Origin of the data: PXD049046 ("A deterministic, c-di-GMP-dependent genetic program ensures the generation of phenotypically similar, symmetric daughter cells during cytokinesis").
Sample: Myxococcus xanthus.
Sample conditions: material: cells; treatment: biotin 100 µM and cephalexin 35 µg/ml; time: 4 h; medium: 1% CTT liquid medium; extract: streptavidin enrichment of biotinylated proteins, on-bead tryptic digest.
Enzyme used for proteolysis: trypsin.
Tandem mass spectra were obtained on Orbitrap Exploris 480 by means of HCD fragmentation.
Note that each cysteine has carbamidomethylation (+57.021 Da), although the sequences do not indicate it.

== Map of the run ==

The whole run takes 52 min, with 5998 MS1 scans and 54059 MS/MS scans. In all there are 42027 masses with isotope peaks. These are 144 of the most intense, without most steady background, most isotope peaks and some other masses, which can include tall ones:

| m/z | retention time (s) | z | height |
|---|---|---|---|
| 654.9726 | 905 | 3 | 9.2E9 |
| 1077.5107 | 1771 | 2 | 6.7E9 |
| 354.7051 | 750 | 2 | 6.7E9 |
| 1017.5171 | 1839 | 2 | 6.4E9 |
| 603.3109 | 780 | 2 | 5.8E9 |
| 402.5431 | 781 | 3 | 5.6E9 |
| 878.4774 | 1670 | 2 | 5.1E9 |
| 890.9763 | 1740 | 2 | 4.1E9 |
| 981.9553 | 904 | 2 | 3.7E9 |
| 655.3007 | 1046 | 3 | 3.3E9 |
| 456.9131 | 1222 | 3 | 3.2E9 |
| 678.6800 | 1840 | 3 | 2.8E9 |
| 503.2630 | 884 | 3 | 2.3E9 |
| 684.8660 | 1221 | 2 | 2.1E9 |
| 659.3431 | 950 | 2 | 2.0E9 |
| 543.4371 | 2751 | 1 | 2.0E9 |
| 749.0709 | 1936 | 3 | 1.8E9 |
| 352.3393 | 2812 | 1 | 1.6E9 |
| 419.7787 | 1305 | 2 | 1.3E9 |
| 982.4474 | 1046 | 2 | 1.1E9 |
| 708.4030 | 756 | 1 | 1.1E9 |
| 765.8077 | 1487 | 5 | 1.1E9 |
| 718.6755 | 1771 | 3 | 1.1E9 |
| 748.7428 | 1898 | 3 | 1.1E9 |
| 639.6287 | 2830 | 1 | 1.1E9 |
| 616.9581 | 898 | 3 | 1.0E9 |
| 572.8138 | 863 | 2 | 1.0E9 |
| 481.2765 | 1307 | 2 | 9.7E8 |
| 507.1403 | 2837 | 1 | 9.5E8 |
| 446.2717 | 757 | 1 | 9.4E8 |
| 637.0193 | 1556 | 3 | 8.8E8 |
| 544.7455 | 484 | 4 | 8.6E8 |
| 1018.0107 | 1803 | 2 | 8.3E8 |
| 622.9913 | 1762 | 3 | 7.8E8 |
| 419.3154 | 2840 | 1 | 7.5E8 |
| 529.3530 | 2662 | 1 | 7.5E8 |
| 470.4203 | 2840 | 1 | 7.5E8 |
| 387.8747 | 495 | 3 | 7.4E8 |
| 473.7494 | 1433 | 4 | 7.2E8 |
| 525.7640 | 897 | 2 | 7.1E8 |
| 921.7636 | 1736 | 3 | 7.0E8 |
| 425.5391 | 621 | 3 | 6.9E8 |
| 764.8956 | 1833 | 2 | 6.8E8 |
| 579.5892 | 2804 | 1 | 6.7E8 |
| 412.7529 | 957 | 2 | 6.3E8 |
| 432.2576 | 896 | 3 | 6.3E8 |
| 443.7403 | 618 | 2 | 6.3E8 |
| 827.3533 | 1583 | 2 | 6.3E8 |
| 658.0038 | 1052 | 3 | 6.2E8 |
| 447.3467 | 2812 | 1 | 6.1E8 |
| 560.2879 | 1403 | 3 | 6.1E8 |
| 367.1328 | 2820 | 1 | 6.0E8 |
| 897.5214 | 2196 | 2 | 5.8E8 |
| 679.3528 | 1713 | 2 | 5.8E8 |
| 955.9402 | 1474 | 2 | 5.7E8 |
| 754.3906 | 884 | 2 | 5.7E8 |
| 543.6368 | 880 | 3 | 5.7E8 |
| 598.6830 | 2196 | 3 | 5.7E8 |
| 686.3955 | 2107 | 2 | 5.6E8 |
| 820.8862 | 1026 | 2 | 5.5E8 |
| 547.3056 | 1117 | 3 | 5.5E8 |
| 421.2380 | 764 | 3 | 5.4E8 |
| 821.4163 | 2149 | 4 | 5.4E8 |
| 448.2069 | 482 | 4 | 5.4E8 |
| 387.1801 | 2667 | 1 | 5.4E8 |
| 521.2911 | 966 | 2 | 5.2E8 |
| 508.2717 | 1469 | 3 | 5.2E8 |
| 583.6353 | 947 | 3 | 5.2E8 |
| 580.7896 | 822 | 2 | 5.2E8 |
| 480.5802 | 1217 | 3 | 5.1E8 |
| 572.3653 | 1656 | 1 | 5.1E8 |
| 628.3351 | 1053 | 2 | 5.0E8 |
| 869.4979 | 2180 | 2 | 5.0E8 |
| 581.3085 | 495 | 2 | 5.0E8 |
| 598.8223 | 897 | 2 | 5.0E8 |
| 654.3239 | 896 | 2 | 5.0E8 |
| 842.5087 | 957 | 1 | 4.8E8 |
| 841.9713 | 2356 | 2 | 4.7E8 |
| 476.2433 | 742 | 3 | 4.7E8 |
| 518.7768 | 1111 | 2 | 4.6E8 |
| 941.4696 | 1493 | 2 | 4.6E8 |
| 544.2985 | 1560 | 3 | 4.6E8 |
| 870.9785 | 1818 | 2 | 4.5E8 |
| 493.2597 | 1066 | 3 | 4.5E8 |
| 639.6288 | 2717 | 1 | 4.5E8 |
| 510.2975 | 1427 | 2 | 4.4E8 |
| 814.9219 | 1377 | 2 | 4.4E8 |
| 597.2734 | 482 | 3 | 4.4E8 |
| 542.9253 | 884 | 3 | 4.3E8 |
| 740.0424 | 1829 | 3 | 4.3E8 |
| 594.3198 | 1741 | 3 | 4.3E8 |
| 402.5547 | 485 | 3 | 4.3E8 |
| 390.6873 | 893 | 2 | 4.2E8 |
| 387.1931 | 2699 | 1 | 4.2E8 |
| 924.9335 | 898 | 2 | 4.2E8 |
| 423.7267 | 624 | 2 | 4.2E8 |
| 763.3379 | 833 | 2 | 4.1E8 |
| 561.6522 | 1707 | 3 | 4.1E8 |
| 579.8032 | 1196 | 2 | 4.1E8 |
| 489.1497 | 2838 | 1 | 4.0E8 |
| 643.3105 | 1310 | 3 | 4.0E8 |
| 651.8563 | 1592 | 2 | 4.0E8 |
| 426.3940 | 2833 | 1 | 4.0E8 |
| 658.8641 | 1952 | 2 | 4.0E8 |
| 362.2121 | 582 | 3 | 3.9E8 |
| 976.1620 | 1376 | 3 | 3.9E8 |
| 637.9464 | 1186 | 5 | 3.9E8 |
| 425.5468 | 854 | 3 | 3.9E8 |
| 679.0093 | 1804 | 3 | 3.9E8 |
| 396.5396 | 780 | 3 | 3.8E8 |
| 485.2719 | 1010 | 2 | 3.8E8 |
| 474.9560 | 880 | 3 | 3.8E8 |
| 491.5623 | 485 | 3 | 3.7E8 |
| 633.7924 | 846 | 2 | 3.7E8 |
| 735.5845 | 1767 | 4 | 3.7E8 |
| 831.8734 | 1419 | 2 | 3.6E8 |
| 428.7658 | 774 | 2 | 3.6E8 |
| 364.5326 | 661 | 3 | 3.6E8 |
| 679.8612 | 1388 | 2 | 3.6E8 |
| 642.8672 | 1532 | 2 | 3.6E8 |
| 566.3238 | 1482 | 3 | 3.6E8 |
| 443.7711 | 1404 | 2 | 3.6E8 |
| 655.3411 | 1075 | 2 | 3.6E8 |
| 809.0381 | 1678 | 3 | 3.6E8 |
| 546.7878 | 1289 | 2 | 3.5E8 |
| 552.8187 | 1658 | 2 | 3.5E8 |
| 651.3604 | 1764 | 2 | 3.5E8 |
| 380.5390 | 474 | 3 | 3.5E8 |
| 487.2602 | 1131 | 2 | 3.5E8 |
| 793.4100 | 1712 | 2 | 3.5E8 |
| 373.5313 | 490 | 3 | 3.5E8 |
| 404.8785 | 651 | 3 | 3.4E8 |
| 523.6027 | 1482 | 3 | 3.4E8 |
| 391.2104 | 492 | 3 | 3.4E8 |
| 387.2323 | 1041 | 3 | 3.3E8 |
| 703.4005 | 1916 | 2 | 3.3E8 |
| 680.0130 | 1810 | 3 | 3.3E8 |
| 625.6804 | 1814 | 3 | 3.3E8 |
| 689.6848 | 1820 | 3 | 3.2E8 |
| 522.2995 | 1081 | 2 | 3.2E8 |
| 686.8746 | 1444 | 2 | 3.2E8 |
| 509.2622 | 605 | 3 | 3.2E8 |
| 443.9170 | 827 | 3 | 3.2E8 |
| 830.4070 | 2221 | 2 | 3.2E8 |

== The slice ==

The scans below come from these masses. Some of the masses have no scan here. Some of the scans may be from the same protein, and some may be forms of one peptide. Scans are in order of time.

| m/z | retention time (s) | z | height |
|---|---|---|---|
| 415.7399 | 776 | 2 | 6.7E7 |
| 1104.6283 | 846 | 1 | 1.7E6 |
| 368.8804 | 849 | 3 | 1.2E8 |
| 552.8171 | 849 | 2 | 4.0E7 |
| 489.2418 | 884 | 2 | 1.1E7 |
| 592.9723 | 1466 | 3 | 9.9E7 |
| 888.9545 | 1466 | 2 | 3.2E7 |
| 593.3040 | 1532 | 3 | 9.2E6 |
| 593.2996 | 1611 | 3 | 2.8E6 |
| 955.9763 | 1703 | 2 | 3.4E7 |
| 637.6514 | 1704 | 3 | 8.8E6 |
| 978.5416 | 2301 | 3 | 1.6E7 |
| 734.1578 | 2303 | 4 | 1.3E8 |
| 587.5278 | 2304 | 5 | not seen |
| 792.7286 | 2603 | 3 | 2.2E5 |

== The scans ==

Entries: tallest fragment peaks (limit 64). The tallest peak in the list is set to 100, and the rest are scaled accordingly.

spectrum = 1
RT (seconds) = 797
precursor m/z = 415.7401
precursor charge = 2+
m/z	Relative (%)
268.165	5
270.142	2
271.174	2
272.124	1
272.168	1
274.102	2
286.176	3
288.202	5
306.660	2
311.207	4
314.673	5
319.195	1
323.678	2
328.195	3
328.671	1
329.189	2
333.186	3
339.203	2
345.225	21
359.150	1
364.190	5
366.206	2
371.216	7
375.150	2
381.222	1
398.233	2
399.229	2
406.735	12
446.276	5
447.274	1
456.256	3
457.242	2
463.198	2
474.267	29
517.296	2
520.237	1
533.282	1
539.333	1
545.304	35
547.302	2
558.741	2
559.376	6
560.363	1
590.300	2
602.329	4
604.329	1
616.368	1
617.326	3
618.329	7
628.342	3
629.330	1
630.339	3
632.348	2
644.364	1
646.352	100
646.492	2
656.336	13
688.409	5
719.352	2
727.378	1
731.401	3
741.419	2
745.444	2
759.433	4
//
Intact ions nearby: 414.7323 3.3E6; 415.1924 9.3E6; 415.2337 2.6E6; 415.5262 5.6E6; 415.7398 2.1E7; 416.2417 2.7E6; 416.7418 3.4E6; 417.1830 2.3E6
Best match: ALTAEGIR [firm, 99%]
Source protein: Probable transaldolase (tal, Q1CZW4)
Fragment ions: 268.165 (b3-H2O) | 271.174 (y2-NH3) | 286.176 (b3) | 288.202 (y2) | 314.673 (y6-H2O²⁺) | 323.678 (y6²⁺) | 328.195 (y3-NH3) | 339.203 (b4-H2O) | 345.225 (y3) | 371.216 (y7-H2O²⁺) | 406.735 (p-H2O²⁺) | 456.256 (y4-H2O) | 457.242 (y4-NH3) | 474.267 (y4) | 545.304 (y5) | 628.342 (y6-H2O) | 629.330 (y6-NH3) | 646.352 (y6) | 741.419 (y7-H2O) | 759.433 (y7)

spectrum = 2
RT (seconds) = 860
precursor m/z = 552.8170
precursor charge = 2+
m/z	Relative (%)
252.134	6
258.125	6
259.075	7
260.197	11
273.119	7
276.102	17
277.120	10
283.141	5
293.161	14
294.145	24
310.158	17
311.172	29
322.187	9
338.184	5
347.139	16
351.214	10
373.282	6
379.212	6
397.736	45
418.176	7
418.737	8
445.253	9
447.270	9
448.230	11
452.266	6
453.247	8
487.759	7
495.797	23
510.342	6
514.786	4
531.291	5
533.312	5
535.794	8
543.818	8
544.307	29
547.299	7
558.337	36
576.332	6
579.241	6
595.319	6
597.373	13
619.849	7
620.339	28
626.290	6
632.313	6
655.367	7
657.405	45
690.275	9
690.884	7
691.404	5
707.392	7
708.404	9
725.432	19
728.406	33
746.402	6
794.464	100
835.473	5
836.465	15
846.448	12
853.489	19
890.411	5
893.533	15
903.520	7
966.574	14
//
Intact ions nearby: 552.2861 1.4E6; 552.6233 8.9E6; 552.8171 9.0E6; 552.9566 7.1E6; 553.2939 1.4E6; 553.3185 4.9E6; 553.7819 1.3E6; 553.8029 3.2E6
Best match: NPVHVLQAAR [firm, 99%]
Source protein: Probable transaldolase (tal, Q1CZW4)
Fragment ions: 293.161 (b3-H2O) | 294.145 (b3-NH3) | 311.172 (b3) | 397.736 (y7²⁺) | 445.253 (y4) | 447.270 (y8²⁺) | 448.230 (b4) | 495.797 (y9²⁺) | 543.818 (p-H2O²⁺) | 544.307 (p-NH3²⁺) | 547.299 (b5) | 558.337 (y5) | 657.405 (y6) | 794.464 (y7) | 893.533 (y8)

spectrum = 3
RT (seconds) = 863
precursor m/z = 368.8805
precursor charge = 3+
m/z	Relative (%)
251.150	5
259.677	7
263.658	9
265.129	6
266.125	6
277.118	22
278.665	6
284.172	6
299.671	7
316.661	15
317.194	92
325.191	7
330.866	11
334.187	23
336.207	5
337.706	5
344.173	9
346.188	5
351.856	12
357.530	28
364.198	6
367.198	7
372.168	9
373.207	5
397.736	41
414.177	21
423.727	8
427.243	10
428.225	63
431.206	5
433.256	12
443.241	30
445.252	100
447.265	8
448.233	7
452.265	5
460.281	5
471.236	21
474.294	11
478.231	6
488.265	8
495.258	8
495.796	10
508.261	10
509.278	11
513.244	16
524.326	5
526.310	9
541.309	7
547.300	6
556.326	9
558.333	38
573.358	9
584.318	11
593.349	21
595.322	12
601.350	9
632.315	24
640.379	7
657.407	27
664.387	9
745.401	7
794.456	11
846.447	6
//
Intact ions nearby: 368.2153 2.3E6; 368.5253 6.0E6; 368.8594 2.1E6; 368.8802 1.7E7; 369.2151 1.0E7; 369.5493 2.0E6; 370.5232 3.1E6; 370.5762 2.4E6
Same neutral mass as scan 2, in a different charge state and at about the same time. Recurring here: that scan's b5, y4, y5, y6, y7, y7²⁺, y8²⁺ and y9²⁺.
Best match: NPVHVLQAAR [firm, 99%]
Source protein: Probable transaldolase (tal, Q1CZW4)
Fragment ions: 317.194 (y3) | 330.866 (y9³⁺) | 334.187 (PVH internal) | 397.736 (y7²⁺) | 427.243 (y4-H2O) | 428.225 (y4-NH3) | 431.206 (b4-NH3) | 433.256 (PVHV internal) | 445.252 (y4) | 447.265 (y8²⁺) | 448.233 (b4) | 495.796 (y9²⁺) | 541.309 (y5-NH3) | 547.300 (b5) | 558.333 (y5) | 640.379 (y6-NH3) | 657.407 (y6) | 794.456 (y7)

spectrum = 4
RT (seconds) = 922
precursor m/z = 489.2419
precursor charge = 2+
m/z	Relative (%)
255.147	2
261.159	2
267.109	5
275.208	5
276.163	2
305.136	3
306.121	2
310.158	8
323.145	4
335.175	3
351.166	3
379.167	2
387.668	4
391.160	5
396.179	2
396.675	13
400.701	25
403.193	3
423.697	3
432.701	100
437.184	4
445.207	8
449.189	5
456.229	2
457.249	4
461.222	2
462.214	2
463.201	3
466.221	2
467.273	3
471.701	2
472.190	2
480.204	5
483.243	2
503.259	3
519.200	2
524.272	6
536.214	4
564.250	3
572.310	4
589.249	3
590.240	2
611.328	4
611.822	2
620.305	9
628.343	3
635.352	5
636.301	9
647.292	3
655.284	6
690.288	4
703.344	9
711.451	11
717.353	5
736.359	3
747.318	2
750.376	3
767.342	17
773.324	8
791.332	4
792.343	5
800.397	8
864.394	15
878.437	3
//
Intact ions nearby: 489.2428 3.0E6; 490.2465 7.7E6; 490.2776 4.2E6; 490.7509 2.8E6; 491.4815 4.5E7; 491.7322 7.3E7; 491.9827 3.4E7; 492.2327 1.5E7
Best match: IPMGVEGM[+15.9949]K [fair, 80%]; alternatively IPM[+15.9949]GVEGMK [speculative, 15%]
Source protein: Probable transaldolase (tal, Q1CZW4)
Fragment ions for the leading candidate: 351.166 (y3) | 400.701 (y8-CH4SO²⁺) | 423.697 (y8-H2O²⁺) | 432.701 (y8²⁺) | 636.301 (y6) | 703.344 (y7-CH4SO) | 767.342 (y7) | 800.397 (y8-CH4SO) | 864.394 (y8)

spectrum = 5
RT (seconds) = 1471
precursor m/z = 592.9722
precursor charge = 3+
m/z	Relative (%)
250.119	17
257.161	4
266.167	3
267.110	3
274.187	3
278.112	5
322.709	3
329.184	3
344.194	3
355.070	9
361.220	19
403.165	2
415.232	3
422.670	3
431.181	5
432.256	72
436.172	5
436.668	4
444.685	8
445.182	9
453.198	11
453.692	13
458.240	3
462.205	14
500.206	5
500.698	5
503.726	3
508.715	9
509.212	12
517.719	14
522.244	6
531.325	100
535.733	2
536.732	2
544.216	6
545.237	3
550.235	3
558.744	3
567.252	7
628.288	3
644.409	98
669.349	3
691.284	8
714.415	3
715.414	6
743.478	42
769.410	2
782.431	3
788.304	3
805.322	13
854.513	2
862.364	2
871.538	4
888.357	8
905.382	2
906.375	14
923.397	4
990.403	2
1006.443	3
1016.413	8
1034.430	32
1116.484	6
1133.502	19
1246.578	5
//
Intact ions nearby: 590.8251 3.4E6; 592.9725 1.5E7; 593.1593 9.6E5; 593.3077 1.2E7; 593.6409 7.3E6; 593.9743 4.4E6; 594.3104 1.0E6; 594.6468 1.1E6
Best match: NYEHFNTQVLVASVR [firm, 99%]
Source protein: Probable transaldolase (tal, Q1CZW4)
Fragment ions: 250.119 (a2) | 257.161 (y2-NH3) | 266.167 (y5²⁺) | 267.110 (EH internal) | 274.187 (y2) | 278.112 (b2) | 322.709 (y6²⁺) | 329.184 (TQV internal) | 344.194 (y3-NH3) | 361.220 (y3) | 403.165 (b6²⁺) | 415.232 (y4-NH3) | 432.256 (y4) | 444.685 (b7-H2O²⁺) | 445.182 (b7-NH3²⁺) | 453.692 (b7²⁺) | 508.715 (b8-H2O²⁺) | 509.212 (b8-NH3²⁺) | 517.719 (b8²⁺) | 531.325 (y5) | 544.216 (b4) | 558.744 (b9-NH3²⁺) | 567.252 (b9²⁺) | 644.409 (y6) | 691.284 (b5) | 743.478 (y7) | 788.304 (b6-NH3) | 805.322 (b6) | 854.513 (y8-NH3) | 871.538 (y8) | 888.357 (b7-H2O) | 906.375 (b7) | 1006.443 (a8) | 1016.413 (b8-H2O) | 1034.430 (b8) | 1116.484 (b9-NH3) | 1133.502 (b9) | 1246.578 (b10)

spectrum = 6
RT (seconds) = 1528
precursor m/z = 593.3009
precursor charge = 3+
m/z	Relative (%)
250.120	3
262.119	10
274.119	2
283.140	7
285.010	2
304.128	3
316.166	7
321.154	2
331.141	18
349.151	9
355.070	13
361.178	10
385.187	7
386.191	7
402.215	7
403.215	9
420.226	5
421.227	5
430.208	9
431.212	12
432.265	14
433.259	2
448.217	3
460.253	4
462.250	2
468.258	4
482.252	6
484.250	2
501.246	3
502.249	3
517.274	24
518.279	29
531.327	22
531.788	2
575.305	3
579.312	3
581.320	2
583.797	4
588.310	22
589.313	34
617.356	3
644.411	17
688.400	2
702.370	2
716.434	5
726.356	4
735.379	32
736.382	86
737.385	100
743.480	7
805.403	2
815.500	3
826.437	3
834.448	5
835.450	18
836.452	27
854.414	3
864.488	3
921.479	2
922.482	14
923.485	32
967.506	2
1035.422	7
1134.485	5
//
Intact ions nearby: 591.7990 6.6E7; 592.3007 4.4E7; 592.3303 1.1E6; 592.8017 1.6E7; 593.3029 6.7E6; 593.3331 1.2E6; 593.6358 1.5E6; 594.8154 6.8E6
Against scan 5, the neutral mass is about 0.99 Da heavier. Shared peaks include that scan's y4, y5, y6 and y7. Moved by the same mass: scan 5's b8 to 1035.422, b9 to 1134.485.
Best match: N[+0.9840]YEHFNTQVLVASVR [tentative, 55%]; alternatively NYEHFN[+0.9840]TQVLVASVR [speculative, 15%]; alternatively other [speculative, 30%]
Source protein: Probable transaldolase (tal, Q1CZW4), if the peptide is right
Fragment ions for the leading candidate: 432.265 (y4) | 531.327 (y5) | 617.356 (y11²⁺) | 644.411 (y6) | 743.480 (y7) | 1035.422 (b8) | 1134.485 (b9)

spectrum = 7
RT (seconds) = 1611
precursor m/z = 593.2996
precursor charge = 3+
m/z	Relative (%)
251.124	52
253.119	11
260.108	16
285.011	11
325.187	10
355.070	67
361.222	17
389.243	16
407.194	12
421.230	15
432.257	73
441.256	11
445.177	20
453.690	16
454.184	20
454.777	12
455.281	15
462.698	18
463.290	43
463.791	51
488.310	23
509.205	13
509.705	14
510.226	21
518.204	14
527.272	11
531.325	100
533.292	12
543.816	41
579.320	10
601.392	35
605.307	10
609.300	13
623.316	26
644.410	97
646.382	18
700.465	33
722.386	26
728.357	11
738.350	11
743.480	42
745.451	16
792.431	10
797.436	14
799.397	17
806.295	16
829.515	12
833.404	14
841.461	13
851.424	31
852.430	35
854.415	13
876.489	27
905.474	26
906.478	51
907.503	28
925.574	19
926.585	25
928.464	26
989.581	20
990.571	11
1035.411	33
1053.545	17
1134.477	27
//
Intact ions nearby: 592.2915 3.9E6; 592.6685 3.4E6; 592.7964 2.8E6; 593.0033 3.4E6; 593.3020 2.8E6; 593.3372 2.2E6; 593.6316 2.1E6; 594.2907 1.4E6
Relative to scan 5, the neutral mass is about 0.98 Da heavier. Recurring here: that scan's y3, y4, y5, y6 and y7. Shifted by that mass, divided by the ion's charge: that scan's b6 to 806.295, b7²⁺ to 454.184, b8 to 1035.411, b8²⁺ to 518.204, b9 to 1134.477.
Best match: N[+0.9840]YEHFNTQVLVASVR [tentative, 60%]; alternatively NYEHFN[+0.9840]TQVLVASVR [speculative, 30%]; alternatively NYEHFNTQ[+0.9840]VLVASVR [speculative, 5%]
Source protein: Probable transaldolase (tal, Q1CZW4)
Fragment ions for the leading candidate: 361.222 (y3) | 432.257 (y4) | 445.177 (b7-H2O²⁺) | 454.184 (b7²⁺) | 509.205 (b8-H2O²⁺) | 509.705 (b8-NH3²⁺) | 518.204 (b8²⁺) | 531.325 (y5) | 543.816 (y10²⁺) | 644.410 (y6) | 743.480 (y7) | 806.295 (b6) | 1035.411 (b8) | 1134.477 (b9)

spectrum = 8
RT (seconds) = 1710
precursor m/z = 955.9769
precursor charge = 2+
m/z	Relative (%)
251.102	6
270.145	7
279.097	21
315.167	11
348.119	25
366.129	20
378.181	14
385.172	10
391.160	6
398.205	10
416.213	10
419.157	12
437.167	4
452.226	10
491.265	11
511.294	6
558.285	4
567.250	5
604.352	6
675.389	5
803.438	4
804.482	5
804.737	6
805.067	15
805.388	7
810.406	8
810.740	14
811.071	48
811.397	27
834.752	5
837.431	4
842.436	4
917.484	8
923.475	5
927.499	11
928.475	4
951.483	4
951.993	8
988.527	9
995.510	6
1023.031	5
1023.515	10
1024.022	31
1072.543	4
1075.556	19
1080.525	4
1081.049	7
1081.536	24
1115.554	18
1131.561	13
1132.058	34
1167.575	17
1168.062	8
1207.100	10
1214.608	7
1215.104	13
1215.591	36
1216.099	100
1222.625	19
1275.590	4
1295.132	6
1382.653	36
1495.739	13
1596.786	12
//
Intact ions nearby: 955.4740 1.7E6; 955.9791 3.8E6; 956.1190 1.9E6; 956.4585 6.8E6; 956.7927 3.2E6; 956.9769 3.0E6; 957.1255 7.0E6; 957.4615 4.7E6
Best match: TNVTLCFSANQALLCAK [firm, 99%]
Source protein: Probable transaldolase (tal, Q1CZW4)
Fragment ions: 315.167 (b3) | 378.181 (y3) | 398.205 (b4-H2O) | 416.213 (b4) | 491.265 (y4) | 604.352 (y5) | 675.389 (y6) | 803.438 (y7) | 917.484 (y8) | 988.527 (y9) | 1075.556 (y10) | 1222.625 (y11) | 1382.653 (y12) | 1495.739 (y13) | 1596.786 (y14)

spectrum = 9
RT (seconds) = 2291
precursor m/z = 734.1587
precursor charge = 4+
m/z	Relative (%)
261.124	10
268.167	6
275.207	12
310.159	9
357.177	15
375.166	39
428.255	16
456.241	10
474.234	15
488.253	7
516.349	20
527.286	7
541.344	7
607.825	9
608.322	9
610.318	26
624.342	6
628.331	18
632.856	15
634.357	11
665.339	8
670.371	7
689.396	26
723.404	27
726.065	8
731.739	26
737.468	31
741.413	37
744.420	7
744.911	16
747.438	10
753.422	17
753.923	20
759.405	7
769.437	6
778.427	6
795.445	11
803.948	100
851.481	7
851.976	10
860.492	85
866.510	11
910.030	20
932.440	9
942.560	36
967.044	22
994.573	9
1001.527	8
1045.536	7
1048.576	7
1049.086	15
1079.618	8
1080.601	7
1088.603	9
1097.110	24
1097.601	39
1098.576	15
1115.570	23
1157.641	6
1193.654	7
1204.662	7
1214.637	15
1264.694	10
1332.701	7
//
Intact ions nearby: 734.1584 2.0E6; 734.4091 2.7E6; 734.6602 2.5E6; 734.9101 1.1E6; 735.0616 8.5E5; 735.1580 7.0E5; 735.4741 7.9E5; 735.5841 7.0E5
Best match: LGADVATLPYNVITQLANHPLTDAGIKK [firm, 99%]
Source protein: Probable transaldolase (tal, Q1CZW4)
Fragment ions: 261.124 (PY internal) | 275.207 (y2) | 357.177 (b4) | 375.166 (PYN internal) | 456.241 (b5) | 474.234 (PYNV internal) | 488.253 (LPYN internal) | 516.349 (y5) | 527.286 (b6) | 610.318 (b7-H2O) | 624.342 (y12-NH3²⁺) | 628.331 (b7) | 632.856 (y12²⁺) | 689.396 (y13²⁺) | 723.404 (b8-H2O) | 731.739 (y20³⁺) | 741.413 (b8) | 744.420 (y14-H2O²⁺) | 744.911 (y14-NH3²⁺) | 753.422 (y14²⁺) | 753.923 (y14²⁺ 13C) | 769.437 (y21³⁺) | 803.948 (y15²⁺) | 851.481 (y16-H2O²⁺) | 851.976 (y16-NH3²⁺) | 860.492 (y16²⁺) | 910.030 (y17²⁺) | 942.560 (y9) | 967.044 (y18²⁺) | 1001.527 (b10) | 1048.576 (y19²⁺) | 1049.086 (y19²⁺ 13C) | 1079.618 (y10) | 1097.110 (y20²⁺) | 1115.570 (b11) | 1193.654 (y11) | 1214.637 (b12) | 1264.694 (y12)

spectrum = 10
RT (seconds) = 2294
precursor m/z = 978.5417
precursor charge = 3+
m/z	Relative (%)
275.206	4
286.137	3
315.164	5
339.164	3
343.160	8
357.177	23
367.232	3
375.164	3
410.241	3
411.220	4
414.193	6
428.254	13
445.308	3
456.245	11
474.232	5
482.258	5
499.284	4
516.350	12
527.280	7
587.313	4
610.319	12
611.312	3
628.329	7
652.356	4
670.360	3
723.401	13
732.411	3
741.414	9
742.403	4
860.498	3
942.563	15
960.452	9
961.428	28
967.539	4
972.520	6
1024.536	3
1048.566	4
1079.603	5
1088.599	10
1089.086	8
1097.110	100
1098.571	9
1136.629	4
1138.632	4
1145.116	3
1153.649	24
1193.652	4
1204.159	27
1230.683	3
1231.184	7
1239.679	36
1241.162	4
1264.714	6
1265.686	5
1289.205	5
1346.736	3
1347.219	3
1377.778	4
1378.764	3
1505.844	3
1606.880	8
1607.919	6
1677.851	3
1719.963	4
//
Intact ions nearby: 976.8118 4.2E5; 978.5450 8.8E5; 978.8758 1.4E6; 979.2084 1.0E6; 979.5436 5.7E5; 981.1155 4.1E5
Same neutral mass as scan 9, at another charge and at about the same time. The peaks in common include that scan's y5, y9, y10, y11, y12, y16²⁺, y19²⁺ and y20²⁺.
Best match: LGADVATLPYNVITQLANHPLTDAGIKK [firm, 99%]
Source protein: Probable transaldolase (tal, Q1CZW4)
Fragment ions: 275.206 (y2) | 286.137 (ADV internal) | 339.164 (b4-H2O) | 343.160 (GADV internal) | 357.177 (b4) | 375.164 (PYN internal) | 445.308 (y4) | 456.245 (b5) | 474.232 (PYNV internal) | 499.284 (a6) | 516.350 (y5) | 527.280 (b6) | 587.313 (PYNVI internal) | 610.319 (b7-H2O) | 628.329 (b7) | 723.401 (b8-H2O) | 732.411 (y7) | 741.414 (b8) | 860.498 (y16²⁺) | 942.563 (y9) | 972.520 (p-H2O³⁺) | 1048.566 (y19²⁺) | 1079.603 (y10) | 1088.599 (y20-NH3²⁺) | 1097.110 (y20²⁺) | 1145.116 (y21-NH3²⁺) | 1153.649 (y21²⁺) | 1193.652 (y11) | 1204.159 (y22²⁺) | 1230.683 (y23-H2O²⁺) | 1231.184 (y23-NH3²⁺) | 1239.679 (y23²⁺) | 1264.714 (y12) | 1289.205 (y24²⁺) | 1346.736 (y25²⁺) | 1377.778 (y13) | 1505.844 (y14) | 1606.880 (y15) | 1719.963 (y16)

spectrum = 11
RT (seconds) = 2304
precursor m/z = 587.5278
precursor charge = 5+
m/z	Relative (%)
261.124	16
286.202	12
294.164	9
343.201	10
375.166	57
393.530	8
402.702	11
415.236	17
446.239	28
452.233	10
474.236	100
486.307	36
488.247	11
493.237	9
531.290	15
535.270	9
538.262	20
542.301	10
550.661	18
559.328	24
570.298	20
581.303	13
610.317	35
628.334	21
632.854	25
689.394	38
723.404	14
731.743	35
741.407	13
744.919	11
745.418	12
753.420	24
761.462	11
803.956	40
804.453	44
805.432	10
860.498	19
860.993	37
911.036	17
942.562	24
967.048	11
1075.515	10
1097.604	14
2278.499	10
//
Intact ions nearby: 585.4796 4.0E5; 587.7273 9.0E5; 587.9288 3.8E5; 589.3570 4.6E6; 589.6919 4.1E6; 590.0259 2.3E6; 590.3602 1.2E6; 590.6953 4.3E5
Same neutral mass as scan 10, in a different charge state and at about the same time. Recurring here: scan 10's b7, b8, y9 and y16²⁺.
Best match: LGADVATLPYNVITQLANHPLTDAGIKK [good, 90%]
Source protein: Probable transaldolase (tal, Q1CZW4)
Fragment ions: 375.166 (PYN internal) | 474.236 (PYNV internal) | 488.247 (LPYN internal) | 610.317 (b7-H2O) | 628.334 (b7) | 632.854 (y12²⁺) | 689.394 (y13²⁺) | 723.404 (b8-H2O) | 731.743 (y20³⁺) | 741.407 (b8) | 744.919 (y14-NH3²⁺) | 745.418 (y14-NH3²⁺ 13C) | 753.420 (y14²⁺) | 803.956 (y15²⁺) | 804.453 (y15²⁺ 13C) | 860.498 (y16²⁺) | 860.993 (y16²⁺ 13C) | 942.562 (y9) | 967.048 (y18²⁺)

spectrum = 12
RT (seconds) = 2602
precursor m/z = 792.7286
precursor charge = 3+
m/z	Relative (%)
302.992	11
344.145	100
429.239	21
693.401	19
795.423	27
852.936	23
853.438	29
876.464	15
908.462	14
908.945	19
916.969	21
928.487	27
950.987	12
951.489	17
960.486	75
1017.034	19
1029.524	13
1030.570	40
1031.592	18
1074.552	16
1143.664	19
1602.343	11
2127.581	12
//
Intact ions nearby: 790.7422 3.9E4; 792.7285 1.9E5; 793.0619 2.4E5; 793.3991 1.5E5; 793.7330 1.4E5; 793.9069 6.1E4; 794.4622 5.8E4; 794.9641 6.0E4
Best match: LDDISQDGM[+15.9949]ELISHILEIYR [good, 90%]
Source protein: Probable transaldolase (tal, Q1CZW4)
Fragment ions: 344.145 (b3) | 693.401 (y5) | 795.423 (y13²⁺) | 852.936 (y14²⁺) | 853.438 (y14²⁺ 13C) | 908.462 (y15-NH3²⁺) | 916.969 (y15²⁺) | 928.487 (y16-CH4SO²⁺) | 951.489 (y16-H2O²⁺) | 960.486 (y16²⁺) | 1017.034 (y17²⁺) | 1030.570 (y8) | 1074.552 (y18²⁺) | 1143.664 (y9)

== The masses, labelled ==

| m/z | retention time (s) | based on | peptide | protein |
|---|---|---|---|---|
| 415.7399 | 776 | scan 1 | ALTAEGIR | tal |
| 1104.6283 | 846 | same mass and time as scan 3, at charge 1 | NPVHVLQAAR | tal |
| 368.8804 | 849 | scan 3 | NPVHVLQAAR | tal |
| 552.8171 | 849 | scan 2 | NPVHVLQAAR | tal |
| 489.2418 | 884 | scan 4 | IPMGVEGM[+15.9949]K (site uncertain) | tal |
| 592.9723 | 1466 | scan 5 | NYEHFNTQVLVASVR | tal |
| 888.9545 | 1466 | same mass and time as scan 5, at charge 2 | NYEHFNTQVLVASVR | tal |
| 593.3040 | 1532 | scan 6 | N[+0.9840]YEHFNTQVLVASVR (uncertain) | tal, if the peptide is right |
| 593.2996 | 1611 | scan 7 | N[+0.9840]YEHFNTQVLVASVR (site uncertain) | tal |
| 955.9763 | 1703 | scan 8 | TNVTLCFSANQALLCAK | tal |
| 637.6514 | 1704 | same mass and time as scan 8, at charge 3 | TNVTLCFSANQALLCAK | tal |
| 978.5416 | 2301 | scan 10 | LGADVATLPYNVITQLANHPLTDAGIKK | tal |
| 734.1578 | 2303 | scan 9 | LGADVATLPYNVITQLANHPLTDAGIKK | tal |
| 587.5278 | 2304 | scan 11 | LGADVATLPYNVITQLANHPLTDAGIKK | tal |
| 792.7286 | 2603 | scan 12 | LDDISQDGM[+15.9949]ELISHILEIYR | tal |

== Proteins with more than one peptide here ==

- Scans 1, 2, 3, 4, 5, 7, 8, 9, 10, 11 and 12: 7 peptides of Probable transaldolase (tal, Q1CZW4). These scans cover residues 84-92, 96-120 and 133-205 of its 223 residues. Scan 6 may belong here too.